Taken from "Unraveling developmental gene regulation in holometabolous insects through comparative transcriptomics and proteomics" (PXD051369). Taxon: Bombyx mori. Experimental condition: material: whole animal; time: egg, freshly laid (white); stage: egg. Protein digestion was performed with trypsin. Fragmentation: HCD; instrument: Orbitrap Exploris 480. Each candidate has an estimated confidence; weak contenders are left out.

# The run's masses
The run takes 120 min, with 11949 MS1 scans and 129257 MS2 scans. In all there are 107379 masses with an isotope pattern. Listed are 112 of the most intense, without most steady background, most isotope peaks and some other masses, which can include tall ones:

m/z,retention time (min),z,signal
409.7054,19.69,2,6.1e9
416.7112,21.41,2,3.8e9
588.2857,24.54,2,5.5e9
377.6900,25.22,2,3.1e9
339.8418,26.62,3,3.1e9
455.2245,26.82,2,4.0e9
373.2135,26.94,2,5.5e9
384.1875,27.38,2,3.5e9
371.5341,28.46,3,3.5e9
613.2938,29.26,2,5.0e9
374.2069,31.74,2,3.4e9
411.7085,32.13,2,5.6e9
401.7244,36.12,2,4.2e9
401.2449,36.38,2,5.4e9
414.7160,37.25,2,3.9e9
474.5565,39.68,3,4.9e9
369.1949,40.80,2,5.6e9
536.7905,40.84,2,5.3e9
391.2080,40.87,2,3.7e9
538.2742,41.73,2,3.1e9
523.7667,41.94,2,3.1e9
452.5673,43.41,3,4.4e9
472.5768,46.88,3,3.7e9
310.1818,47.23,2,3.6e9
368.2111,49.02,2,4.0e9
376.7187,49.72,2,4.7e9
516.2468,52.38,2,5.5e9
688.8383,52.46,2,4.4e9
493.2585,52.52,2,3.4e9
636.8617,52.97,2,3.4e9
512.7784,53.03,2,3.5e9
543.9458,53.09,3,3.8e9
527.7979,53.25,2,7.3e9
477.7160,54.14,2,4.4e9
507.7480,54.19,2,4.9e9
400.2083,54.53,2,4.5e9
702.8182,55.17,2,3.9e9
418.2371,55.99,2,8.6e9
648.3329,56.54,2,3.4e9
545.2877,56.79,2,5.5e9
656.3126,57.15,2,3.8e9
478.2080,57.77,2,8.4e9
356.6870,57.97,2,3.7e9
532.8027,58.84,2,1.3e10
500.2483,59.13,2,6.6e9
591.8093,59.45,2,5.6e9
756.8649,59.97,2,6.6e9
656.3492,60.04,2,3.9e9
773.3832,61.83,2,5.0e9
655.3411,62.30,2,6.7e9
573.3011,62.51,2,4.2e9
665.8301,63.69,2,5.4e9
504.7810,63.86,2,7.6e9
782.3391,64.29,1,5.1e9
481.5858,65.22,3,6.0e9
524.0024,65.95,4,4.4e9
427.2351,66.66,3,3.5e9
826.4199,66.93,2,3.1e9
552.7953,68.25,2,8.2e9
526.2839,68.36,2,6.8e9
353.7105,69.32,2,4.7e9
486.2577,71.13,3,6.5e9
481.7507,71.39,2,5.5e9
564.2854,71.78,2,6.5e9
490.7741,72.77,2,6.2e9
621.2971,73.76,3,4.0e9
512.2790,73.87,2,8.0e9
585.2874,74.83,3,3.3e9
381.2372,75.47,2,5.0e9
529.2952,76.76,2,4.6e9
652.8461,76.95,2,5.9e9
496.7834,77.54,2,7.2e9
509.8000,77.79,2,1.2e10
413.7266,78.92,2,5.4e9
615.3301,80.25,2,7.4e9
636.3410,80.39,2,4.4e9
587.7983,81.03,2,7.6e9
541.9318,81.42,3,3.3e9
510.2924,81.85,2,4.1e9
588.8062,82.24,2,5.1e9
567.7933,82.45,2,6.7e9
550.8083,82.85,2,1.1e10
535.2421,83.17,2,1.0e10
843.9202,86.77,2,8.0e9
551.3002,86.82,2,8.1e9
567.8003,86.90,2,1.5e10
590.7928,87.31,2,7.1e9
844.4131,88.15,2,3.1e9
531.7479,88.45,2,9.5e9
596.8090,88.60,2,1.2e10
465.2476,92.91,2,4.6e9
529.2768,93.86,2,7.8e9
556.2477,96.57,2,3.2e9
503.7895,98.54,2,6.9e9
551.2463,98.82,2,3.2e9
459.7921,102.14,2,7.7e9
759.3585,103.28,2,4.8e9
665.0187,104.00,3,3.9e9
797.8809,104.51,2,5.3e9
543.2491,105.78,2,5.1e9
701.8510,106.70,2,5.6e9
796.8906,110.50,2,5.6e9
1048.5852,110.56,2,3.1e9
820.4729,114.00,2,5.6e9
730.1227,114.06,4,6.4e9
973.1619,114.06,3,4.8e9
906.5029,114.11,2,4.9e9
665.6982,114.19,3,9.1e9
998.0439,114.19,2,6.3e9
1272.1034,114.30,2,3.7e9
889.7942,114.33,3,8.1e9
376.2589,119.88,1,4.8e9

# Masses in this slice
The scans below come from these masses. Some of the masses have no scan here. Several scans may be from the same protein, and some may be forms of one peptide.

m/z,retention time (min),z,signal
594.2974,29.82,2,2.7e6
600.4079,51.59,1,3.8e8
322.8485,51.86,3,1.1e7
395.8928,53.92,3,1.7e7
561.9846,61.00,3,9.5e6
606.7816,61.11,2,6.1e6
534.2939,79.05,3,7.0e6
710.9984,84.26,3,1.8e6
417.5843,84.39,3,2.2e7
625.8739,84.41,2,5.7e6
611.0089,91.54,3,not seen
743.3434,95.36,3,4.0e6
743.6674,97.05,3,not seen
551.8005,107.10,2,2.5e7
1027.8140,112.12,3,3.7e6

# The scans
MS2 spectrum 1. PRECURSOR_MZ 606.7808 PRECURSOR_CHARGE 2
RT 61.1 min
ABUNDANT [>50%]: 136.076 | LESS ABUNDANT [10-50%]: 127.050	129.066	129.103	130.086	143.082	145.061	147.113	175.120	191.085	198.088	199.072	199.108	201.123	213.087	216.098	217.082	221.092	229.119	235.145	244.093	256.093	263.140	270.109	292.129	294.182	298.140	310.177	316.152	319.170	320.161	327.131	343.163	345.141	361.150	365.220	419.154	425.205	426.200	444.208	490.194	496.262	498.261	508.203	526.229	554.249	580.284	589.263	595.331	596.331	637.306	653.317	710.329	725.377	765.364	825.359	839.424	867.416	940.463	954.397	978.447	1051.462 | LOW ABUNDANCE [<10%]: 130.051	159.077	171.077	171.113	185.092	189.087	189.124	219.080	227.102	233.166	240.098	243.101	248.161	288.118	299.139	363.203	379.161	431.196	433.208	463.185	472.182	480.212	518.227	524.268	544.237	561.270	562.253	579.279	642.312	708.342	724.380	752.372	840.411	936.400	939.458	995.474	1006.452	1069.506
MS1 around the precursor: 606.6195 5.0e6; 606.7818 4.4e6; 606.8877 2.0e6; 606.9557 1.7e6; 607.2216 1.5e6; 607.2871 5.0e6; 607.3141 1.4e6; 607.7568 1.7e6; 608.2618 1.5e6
Putative peptide: GSETNEVMAFK
Reliability: 0.99
From: MYND-type domain-containing protein (101744038, A0A8R1WK10)
Annotation: 127.05 [b2-H2O], 129.10 [y1-H2O], 130.09 [y1-NH3], 145.06 [b2], 147.11 [y1], 256.09 [b3-H2O], 294.18 [y2], 365.22 [y3], 496.26 [y4], 595.33 [y5], 724.38 [y6], 939.46 [y8]

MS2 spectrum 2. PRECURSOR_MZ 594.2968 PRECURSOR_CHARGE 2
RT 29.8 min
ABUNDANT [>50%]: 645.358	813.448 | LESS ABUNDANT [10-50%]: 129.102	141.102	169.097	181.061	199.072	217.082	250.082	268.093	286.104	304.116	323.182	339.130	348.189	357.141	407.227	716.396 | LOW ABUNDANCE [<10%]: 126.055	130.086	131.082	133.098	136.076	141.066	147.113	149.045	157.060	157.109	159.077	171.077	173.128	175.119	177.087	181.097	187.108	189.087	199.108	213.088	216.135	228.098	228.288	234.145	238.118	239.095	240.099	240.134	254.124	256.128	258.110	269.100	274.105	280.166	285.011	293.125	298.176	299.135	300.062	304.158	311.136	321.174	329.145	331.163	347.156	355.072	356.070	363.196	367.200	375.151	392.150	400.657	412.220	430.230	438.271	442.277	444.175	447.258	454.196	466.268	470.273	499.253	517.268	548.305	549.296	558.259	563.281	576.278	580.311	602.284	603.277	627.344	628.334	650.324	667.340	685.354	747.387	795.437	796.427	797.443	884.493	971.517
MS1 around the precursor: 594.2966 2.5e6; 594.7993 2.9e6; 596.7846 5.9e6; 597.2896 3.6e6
Putative peptide: ESSAPAPTVNSK
Reliability: 0.99
From: MYND-type domain-containing protein (101744038, A0A8R1WK10)
Annotation: 129.10 [y1-H2O], 130.09 [y1-NH3], 131.08 [internal-SA-CO], 141.07 [internal-SA-H2O], 141.10 [internal-AP-CO], 147.11 [y1], 159.08 [internal-SA], 169.10 [internal-AP], 181.10 [internal-PT-H2O], 189.09 [a2], 199.07 [b2-H2O], 199.11 [internal-PT], 216.14 [y2-H2O], 217.08 [b2], 234.15 [y2], 238.12 [internal-SAP-H2O], 240.13 [internal-APA], 256.13 [internal-SAP], 280.17 [internal-PTV-H2O], 286.10 [b3-H2O], 298.18 [internal-PTV], 304.12 [b3], 323.18 [y6++], 331.16 [y3-NH3], 347.16 [a4], 348.19 [y3], 357.14 [b4-H2O], 367.20 [internal-PAPT], 375.15 [b4], 407.23 [y8++], 412.22 [internal-PTVN], 430.23 [y4-NH3], 447.26 [y4], 454.20 [b5-H2O], 466.27 [internal-PAPTV], 499.25 [internal-PTVNS], 548.31 [y5], 580.31 [internal-PAPTVN], 627.34 [y6-H2O], 628.33 [y6-NH3], 645.36 [y6], 716.40 [y7], 795.44 [y8-H2O], 796.43 [y8-NH3], 813.45 [y8], 884.49 [y9], 971.52 [y10]

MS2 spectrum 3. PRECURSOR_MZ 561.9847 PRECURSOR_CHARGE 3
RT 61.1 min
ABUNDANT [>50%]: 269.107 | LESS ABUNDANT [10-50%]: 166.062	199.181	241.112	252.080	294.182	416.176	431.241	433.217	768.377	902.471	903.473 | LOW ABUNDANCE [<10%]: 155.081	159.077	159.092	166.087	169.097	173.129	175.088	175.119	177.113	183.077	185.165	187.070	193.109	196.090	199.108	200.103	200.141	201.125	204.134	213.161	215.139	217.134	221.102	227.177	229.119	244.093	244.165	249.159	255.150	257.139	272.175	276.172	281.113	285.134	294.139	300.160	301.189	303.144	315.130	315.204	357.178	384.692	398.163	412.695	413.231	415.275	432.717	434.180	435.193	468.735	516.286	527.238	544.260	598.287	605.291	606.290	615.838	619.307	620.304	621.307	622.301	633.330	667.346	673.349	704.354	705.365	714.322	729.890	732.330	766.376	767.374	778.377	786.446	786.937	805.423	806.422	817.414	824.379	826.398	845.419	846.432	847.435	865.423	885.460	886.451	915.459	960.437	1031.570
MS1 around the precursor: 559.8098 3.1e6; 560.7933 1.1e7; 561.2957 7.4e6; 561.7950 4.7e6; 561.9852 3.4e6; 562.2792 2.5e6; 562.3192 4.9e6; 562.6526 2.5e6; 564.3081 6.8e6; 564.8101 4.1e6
Putative peptide: LLLDAGAKPTATNSVGR
Reliability: 0.90
From: MYND-type domain-containing protein (101744038, A0A8R1WK10)
Annotation: 175.12 [y1], 199.18 [a2], 227.18 [b2], 633.33 [y6], 805.42 [y8], 885.46 [y9-NH3], 902.47 [y9]

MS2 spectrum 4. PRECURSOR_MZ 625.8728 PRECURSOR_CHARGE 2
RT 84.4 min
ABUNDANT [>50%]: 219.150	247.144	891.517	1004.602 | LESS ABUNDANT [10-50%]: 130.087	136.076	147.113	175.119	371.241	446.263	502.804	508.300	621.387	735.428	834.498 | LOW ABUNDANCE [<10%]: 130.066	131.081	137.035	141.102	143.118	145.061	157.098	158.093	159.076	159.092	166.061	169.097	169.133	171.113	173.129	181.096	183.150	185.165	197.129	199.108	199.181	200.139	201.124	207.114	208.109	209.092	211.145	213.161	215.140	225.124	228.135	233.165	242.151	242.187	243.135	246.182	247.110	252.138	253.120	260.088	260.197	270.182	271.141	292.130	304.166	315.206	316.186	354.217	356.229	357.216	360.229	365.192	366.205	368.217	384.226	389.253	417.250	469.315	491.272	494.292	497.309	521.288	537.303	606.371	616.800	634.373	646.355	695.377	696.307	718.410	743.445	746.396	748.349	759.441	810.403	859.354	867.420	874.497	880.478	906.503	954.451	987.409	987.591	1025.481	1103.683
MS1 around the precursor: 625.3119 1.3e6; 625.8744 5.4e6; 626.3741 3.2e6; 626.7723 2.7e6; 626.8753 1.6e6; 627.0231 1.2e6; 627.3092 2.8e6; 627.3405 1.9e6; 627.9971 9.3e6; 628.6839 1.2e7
Putative peptide: FVLGVNIHPVR
Reliability: 0.99
From: MYND-type domain-containing protein (101744038, A0A8R1WK10)
Annotation: 143.12 [internal-LG-CO], 157.10 [internal-GV], 158.09 [y1-NH3], 169.13 [internal-PV-CO], 171.11 [internal-LG], 175.12 [y1], 185.17 [internal-VL-CO], 197.13 [internal-PV], 200.14 [internal-NI-CO], 213.16 [internal-VL], 219.15 [a2], 228.14 [internal-NI], 247.14 [b2], 270.18 [internal-VLG], 271.14 [internal-GVN], 354.22 [y3-NH3], 360.23 [b3], 365.19 [internal-NIH], 368.22 [y6++], 371.24 [y3], 384.23 [internal-LGVN], 389.25 [a4], 417.25 [b4], 446.26 [y8++], 491.27 [y4-NH3], 494.29 [y9-NH3++], 502.80 [y9++], 508.30 [y4], 621.39 [y5], 735.43 [y6], 743.45 [b7], 834.50 [y7], 874.50 [y8-NH3], 891.52 [y8], 1004.60 [y9]

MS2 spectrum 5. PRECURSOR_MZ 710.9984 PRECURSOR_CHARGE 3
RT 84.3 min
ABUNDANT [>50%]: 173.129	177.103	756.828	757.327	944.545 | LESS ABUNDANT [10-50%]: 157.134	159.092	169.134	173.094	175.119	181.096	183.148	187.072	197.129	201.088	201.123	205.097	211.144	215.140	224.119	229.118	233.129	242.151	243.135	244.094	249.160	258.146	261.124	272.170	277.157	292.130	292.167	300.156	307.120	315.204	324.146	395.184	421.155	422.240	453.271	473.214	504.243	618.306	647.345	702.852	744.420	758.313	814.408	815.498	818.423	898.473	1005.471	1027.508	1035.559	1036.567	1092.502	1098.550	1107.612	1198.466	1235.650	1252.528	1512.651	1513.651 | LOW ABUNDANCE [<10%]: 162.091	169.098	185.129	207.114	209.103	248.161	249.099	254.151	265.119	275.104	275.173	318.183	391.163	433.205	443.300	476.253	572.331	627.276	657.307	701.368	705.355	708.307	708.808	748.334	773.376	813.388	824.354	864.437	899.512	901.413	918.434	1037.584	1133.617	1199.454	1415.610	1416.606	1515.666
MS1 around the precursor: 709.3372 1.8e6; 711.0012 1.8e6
Putative peptide: GFLDAIPYC(cam)SSC(cam)GEEKPAK selected as M+2
Reliability: 0.99
From: MYND-type domain-containing protein (101744038, A0A8R1WK10)
Annotation: 177.10 [a2], 201.12 [y2-NH3], 205.10 [b2], 300.16 [internal-LDA], 315.20 [y3], 318.18 [b3], 421.16 [internal-PYC(cam)], 433.21 [b4], 443.30 [y4], 476.25 [a5], 504.24 [b5], 572.33 [y5], 708.31 [y12++], 708.81 [y12++ isotope], 756.83 [y13++], 757.33 [y13++ isotope], 901.41 [y8-NH3], 918.43 [y8], 1005.47 [y9], 1092.50 [y10], 1252.53 [y11], 1415.61 [y12], 1416.61 [y12 isotope], 1512.65 [y13], 1513.65 [y13 isotope]

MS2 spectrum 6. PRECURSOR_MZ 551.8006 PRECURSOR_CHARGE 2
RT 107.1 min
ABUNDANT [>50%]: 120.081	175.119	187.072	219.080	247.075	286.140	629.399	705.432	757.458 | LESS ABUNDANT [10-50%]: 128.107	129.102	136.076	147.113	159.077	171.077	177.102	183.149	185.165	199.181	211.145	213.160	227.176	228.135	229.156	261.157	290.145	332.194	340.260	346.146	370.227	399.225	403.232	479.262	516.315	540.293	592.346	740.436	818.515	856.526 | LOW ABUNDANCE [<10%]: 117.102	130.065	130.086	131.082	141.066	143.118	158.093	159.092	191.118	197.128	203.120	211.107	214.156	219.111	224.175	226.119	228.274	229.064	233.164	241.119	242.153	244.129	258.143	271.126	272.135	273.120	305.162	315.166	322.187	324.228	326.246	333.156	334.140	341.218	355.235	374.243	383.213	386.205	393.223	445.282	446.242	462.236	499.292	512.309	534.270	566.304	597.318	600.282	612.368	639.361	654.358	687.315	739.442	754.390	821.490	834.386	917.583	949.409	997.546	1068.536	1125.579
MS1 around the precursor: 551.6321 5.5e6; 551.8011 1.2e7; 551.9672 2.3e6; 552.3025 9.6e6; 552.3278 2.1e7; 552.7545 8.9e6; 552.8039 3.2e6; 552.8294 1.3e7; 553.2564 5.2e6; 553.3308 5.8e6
Putative peptide: DMVQLLLDR
Reliability: 0.99
From: MYND-type domain-containing protein (101744038, A0A8R1WK10)
Annotation: 158.09 [y1-NH3], 175.12 [y1], 219.08 [a2], 229.06 [b2-H2O], 247.08 [b2], 272.14 [y2-H2O], 273.12 [y2-NH3], 290.15 [y2], 340.26 [internal-LLL], 341.22 [internal-VQL], 346.15 [b3], 355.24 [internal-QLL], 370.23 [y6-H2O++], 386.21 [y3-NH3], 403.23 [y3], 499.29 [y4-NH3], 516.32 [y4], 612.37 [y5-NH3], 629.40 [y5], 739.44 [y6-H2O], 740.44 [y6-NH3], 757.46 [y6], 856.53 [y7]
Likely co-fragmented peptide: DAVLLIFANK (2+, m/z 552.33): 147.11 [y1], 187.07 [b2], 261.16 [y2], 286.14 [b3], 332.19 [y3], 399.23 [b4], 479.26 [y4], 512.31 [b5], 592.35 [y5], 705.43 [y6], 818.52 [y7], 917.58 [y8]

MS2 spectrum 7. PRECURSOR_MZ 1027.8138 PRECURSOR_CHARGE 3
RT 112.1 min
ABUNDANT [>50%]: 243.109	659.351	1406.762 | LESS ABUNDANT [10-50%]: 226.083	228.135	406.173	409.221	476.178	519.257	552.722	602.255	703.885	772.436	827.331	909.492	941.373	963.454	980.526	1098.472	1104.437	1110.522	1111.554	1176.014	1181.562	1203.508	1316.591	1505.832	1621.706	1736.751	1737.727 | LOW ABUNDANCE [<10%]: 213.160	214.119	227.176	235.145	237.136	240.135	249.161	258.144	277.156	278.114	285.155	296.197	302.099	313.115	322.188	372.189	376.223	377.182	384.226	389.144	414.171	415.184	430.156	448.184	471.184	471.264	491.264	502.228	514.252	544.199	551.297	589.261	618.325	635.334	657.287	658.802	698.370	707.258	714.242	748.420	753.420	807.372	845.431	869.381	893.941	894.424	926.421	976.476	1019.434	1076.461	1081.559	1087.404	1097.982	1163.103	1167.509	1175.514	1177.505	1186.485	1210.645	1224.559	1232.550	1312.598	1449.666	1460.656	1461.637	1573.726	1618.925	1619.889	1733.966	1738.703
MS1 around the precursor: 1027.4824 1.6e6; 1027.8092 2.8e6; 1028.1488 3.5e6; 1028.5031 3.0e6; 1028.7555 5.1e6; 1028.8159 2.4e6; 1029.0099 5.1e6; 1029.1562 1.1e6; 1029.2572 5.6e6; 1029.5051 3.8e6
Putative peptide: unidentified

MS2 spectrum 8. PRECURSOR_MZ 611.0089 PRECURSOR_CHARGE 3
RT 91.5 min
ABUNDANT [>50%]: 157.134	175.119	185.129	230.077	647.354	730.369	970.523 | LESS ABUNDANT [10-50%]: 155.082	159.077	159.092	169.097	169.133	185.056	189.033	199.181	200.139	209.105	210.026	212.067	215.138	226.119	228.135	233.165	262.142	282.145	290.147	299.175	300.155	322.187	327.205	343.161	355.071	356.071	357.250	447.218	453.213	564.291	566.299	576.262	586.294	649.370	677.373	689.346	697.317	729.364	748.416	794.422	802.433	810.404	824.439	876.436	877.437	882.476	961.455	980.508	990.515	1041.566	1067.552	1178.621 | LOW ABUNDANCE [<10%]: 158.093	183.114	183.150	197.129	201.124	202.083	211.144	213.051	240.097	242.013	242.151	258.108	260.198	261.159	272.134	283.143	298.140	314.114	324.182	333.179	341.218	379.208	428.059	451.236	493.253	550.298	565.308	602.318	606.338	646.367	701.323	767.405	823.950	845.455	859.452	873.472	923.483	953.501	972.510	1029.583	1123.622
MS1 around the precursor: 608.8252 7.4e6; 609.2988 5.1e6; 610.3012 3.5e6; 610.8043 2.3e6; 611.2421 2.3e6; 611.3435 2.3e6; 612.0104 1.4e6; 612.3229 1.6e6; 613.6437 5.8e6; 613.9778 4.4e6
Putative peptide: LALNLQHAPALLENADK
Reliability: 0.99
From: MYND-type domain-containing protein (101744038, A0A8R1WK10)
Annotation: 157.13 [a2], 185.13 [b2], 262.14 [y2], 333.18 [y3], 341.22 [internal-LNL], 379.21 [internal-LQH], 447.22 [y4], 493.25 [internal-NLQH], 576.26 [y5], 689.35 [y6], 767.41 [y14++], 802.43 [y7], 823.95 [y15++], 873.47 [y8], 953.50 [y9-NH3], 970.52 [y9], 1029.58 [b10], 1041.57 [y10], 1178.62 [y11]

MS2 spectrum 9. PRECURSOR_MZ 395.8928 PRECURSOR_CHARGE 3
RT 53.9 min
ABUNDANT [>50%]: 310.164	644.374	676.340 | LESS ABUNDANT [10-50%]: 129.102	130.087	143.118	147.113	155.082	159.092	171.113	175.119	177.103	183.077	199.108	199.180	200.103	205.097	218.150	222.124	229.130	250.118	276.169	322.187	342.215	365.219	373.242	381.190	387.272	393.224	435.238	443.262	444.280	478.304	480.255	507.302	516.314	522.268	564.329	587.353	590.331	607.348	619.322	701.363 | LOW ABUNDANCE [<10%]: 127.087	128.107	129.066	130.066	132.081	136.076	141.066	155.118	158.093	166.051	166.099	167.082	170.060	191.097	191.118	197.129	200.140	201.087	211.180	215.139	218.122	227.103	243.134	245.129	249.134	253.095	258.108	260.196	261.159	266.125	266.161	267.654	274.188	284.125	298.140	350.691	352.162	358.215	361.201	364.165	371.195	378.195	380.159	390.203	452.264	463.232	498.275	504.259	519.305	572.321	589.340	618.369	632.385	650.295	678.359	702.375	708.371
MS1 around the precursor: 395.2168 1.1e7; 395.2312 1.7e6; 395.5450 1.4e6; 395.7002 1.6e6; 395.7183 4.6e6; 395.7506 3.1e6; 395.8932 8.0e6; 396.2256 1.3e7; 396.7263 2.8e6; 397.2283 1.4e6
Putative peptide: KHDVVEIFAK
Reliability: 0.99
From: MYND-type domain-containing protein (101744038, A0A8R1WK10)
Annotation: 129.10 [y1-H2O], 130.09 [y1-NH3], 147.11 [y1], 191.10 [b3++], 200.14 [y2-H2O], 218.15 [y2], 249.13 [b2-NH3], 266.16 [b2], 364.17 [b3-NH3], 365.22 [y3], 381.19 [b3], 452.26 [a4], 463.23 [b4-NH3], 478.30 [y4], 480.26 [b4], 589.34 [y5-H2O], 607.35 [y5], 708.37 [b6]

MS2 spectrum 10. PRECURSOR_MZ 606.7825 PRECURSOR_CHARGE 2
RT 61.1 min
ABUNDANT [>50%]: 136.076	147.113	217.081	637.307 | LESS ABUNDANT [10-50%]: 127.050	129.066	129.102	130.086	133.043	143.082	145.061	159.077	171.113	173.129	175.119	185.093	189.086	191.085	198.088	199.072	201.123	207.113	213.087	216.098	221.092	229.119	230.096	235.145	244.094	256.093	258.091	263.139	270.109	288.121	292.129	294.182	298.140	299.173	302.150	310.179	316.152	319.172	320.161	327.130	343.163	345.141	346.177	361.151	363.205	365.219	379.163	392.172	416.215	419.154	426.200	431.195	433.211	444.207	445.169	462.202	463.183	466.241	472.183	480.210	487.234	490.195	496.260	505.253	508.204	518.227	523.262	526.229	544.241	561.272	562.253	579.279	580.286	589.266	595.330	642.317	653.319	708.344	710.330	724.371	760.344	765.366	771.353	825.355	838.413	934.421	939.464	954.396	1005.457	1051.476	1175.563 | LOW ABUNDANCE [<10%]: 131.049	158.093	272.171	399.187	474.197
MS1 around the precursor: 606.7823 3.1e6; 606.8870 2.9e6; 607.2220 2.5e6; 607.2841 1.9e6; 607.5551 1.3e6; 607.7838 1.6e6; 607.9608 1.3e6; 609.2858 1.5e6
Same precursor as scan 1 and at about the same time. The peaks in common include that scan's b2, y1, y2, y3, y4, y5, y6 and y8.
Putative peptide: GSETNEVMAFK
Reliability: 0.99
From: MYND-type domain-containing protein (101744038, A0A8R1WK10)
Annotation: 127.05 [b2-H2O], 129.10 [y1-H2O], 130.09 [y1-NH3], 145.06 [b2], 147.11 [y1], 256.09 [b3-H2O], 294.18 [y2], 365.22 [y3], 496.26 [y4], 595.33 [y5], 724.37 [y6], 838.41 [y7], 939.46 [y8], 1051.48 [y9-NH3]

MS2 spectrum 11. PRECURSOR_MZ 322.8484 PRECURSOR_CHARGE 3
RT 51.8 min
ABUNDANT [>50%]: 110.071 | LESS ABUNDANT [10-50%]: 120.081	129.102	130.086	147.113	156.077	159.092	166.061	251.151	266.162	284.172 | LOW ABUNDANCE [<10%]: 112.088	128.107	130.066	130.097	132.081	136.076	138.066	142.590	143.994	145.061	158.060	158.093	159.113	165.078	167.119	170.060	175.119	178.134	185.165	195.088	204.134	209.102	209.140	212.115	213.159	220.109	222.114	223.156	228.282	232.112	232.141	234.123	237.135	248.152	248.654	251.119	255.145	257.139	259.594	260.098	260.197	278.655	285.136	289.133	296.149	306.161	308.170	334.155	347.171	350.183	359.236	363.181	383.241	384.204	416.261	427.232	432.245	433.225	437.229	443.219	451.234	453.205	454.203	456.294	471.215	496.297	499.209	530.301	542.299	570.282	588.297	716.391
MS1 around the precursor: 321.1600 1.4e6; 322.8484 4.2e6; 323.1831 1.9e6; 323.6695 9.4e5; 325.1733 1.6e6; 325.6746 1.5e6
Putative peptide: LHWFVHK
Reliability: 0.99
From: MYND-type domain-containing protein (101744038, A0A8R1WK10)
Annotation: 110.07 [immonium H], 120.08 [immonium F], 129.10 [y1-H2O], 130.09 [y1-NH3], 142.59 [y2++], 147.11 [y1], 159.09 [immonium W], 209.14 [internal-VH-CO], 223.16 [a2], 237.14 [internal-VH], 251.15 [b2], 266.16 [y2-H2O], 284.17 [y2], 306.16 [internal-WF-CO], 334.16 [internal-WF], 350.18 [y5-NH3++], 383.24 [y3], 384.20 [internal-FVH], 427.23 [y6++], 433.23 [internal-WFV], 437.23 [b3], 471.22 [internal-HWF], 570.28 [internal-HWFV], 716.39 [y5]

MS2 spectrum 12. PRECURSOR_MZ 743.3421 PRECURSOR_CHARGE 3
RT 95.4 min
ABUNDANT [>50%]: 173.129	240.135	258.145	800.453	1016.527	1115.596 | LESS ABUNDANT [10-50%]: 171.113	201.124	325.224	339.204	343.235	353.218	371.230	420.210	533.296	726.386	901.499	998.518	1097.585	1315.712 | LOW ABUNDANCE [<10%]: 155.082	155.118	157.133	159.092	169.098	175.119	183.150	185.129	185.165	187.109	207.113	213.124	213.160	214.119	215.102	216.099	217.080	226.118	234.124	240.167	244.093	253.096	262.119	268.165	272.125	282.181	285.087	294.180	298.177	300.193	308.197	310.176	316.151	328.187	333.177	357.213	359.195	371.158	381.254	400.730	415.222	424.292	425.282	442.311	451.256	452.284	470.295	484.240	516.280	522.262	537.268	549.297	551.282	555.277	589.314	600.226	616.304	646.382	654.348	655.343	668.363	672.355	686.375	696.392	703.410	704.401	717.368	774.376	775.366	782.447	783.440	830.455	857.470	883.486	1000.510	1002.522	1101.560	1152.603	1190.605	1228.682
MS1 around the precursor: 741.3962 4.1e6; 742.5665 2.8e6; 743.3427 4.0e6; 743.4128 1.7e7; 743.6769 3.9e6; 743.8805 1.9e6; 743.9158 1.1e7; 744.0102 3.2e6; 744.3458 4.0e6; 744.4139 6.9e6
Putative peptide: GDVNFFDENGMTALQHAAYK
Reliability: 0.90
From: MYND-type domain-containing protein (101744038, A0A8R1WK10)
Annotation: 272.13 [b3], 310.18 [y2], 359.20 [y6++], 451.26 [y8++], 589.31 [y5], 717.37 [y6], 830.46 [y7], 901.50 [y8], 1002.52 [y9], 1190.61 [y11]
Likely co-fragmented peptide: GISIVDTPGILSGEK (2+, m/z 743.41): 171.11 [b2], 258.15 [b3], 333.18 [y3], 371.23 [b4], 420.21 [y4], 533.30 [y5], 646.38 [y6], 686.38 [b7], 800.45 [y8], 1016.53 [y10], 1115.60 [y11], 1228.68 [y12], 1315.71 [y13]

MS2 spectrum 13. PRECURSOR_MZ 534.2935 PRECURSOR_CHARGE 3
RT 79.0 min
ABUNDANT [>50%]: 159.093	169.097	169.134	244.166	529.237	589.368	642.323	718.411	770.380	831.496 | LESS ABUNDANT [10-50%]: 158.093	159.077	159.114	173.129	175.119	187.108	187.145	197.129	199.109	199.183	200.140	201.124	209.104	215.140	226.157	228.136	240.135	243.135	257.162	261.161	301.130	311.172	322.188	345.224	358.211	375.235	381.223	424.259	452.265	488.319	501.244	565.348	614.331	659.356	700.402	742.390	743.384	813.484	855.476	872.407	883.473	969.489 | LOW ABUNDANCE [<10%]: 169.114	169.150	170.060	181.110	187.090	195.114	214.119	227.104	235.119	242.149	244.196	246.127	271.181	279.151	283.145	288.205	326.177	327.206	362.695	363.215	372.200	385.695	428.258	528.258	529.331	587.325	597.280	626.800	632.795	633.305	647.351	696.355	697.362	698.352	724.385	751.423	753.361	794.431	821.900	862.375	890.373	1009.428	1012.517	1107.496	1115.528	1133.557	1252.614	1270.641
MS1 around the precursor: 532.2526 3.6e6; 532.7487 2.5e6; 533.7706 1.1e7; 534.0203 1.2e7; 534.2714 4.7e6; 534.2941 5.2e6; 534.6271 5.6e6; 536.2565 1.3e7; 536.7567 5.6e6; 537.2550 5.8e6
Putative peptide: NREELQLETLSIR
Reliability: 0.99
From: Small nuclear ribonucleoprotein Sm D1 (732940, Q1HQ16)
Annotation: 158.09 [y1-NH3], 175.12 [y1], 288.21 [y2], 358.21 [y3-NH3], 372.20 [a3], 375.24 [y3], 385.70 [b6++], 488.32 [y4], 501.24 [a4], 529.24 [b4], 589.37 [y5], 614.33 [a5], 642.32 [b5], 700.40 [y6-H2O], 718.41 [y6], 742.39 [a6], 753.36 [b6-NH3], 770.38 [b6], 813.48 [y7-H2O], 831.50 [y7], 855.48 [a7], 883.47 [b7], 1012.52 [b8]

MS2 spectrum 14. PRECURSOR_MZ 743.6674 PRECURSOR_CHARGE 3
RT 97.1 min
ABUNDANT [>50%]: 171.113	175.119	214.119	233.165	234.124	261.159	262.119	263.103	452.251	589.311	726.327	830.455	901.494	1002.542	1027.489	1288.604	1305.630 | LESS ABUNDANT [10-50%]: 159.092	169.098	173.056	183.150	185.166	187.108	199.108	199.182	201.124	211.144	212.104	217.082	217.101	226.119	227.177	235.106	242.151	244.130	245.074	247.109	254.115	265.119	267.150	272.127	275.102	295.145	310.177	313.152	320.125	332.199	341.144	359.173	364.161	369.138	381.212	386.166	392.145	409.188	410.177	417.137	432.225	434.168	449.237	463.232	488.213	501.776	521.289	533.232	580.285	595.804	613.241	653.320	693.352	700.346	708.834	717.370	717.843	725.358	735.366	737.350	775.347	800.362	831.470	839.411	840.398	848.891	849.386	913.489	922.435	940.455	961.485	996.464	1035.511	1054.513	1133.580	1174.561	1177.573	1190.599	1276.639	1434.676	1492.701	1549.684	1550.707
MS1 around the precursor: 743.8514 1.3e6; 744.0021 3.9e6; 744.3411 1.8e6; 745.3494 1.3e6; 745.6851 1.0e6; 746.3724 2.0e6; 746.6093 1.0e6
Against scan 12, this peptide measures about 0.98 Da heavier. Shared peaks include that scan's b3, y2, y5, y6, y7, y8, y9 and y11.
Putative peptide: GDVNFFDEN(deam)GMTALQHAAYK
Reliability: 0.99
From: MYND-type domain-containing protein (101744038, A0A8R1WK10)
Annotation: 173.06 [b2], 244.13 [a3], 254.12 [b3-H2O], 272.13 [b3], 310.18 [y2], 369.14 [b4-NH3], 381.21 [y3], 386.17 [b4], 392.15 [internal-FDE], 409.19 [internal-NFF], 452.25 [y4], 501.78 [y9++], 533.23 [b5], 589.31 [y5], 595.80 [y11++], 653.32 [y12++], 700.35 [y6-NH3], 708.83 [y13-H2O++], 717.37 [y6], 717.84 [y13++], 775.35 [y14++], 830.46 [y7], 848.89 [y15++], 849.39 [y15++ isotope], 901.49 [y8], 922.44 [y16++], 1002.54 [y9], 1133.58 [y10], 1190.60 [y11], 1288.60 [y12-NH3], 1305.63 [y12], 1434.68 [y13], 1549.68 [y14]

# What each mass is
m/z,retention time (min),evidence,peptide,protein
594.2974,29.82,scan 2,ESSAPAPTVNSK,MYND-type domain-containing protein (A0A8R1WK10)
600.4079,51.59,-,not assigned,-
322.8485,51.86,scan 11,LHWFVHK,MYND-type domain-containing protein (A0A8R1WK10)
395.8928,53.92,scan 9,KHDVVEIFAK,MYND-type domain-containing protein (A0A8R1WK10)
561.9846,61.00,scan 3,LLLDAGAKPTATNSVGR,MYND-type domain-containing protein (A0A8R1WK10)
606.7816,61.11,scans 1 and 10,GSETNEVMAFK,MYND-type domain-containing protein (A0A8R1WK10)
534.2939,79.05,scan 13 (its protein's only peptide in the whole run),NREELQLETLSIR,Small nuclear ribonucleoprotein Sm D1 (Q1HQ16) (rests on one peptide)
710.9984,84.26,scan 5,GFLDAIPYC(cam)SSC(cam)GEEKPAK selected as M+2,MYND-type domain-containing protein (A0A8R1WK10)
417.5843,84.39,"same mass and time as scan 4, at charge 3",FVLGVNIHPVR,MYND-type domain-containing protein (A0A8R1WK10)
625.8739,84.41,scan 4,FVLGVNIHPVR,MYND-type domain-containing protein (A0A8R1WK10)
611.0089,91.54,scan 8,LALNLQHAPALLENADK,MYND-type domain-containing protein (A0A8R1WK10)
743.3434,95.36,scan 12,GDVNFFDENGMTALQHAAYK,MYND-type domain-containing protein (A0A8R1WK10)
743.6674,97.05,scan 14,GDVNFFDEN(deam)GMTALQHAAYK,MYND-type domain-containing protein (A0A8R1WK10)
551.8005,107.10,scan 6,DMVQLLLDR,MYND-type domain-containing protein (A0A8R1WK10)
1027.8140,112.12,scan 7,not assigned,-

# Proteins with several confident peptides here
- Scans 1, 2, 3, 4, 5, 6, 8, 9, 10, 11, 12 and 14: 10 peptides of MYND-type domain-containing protein (101744038, A0A8R1WK10). These scans cover residues 36-55, 59-67, 97-113, 166-193, 209-219, 246-255, 317-335, 353-359 and 365-376 of its 394 residues.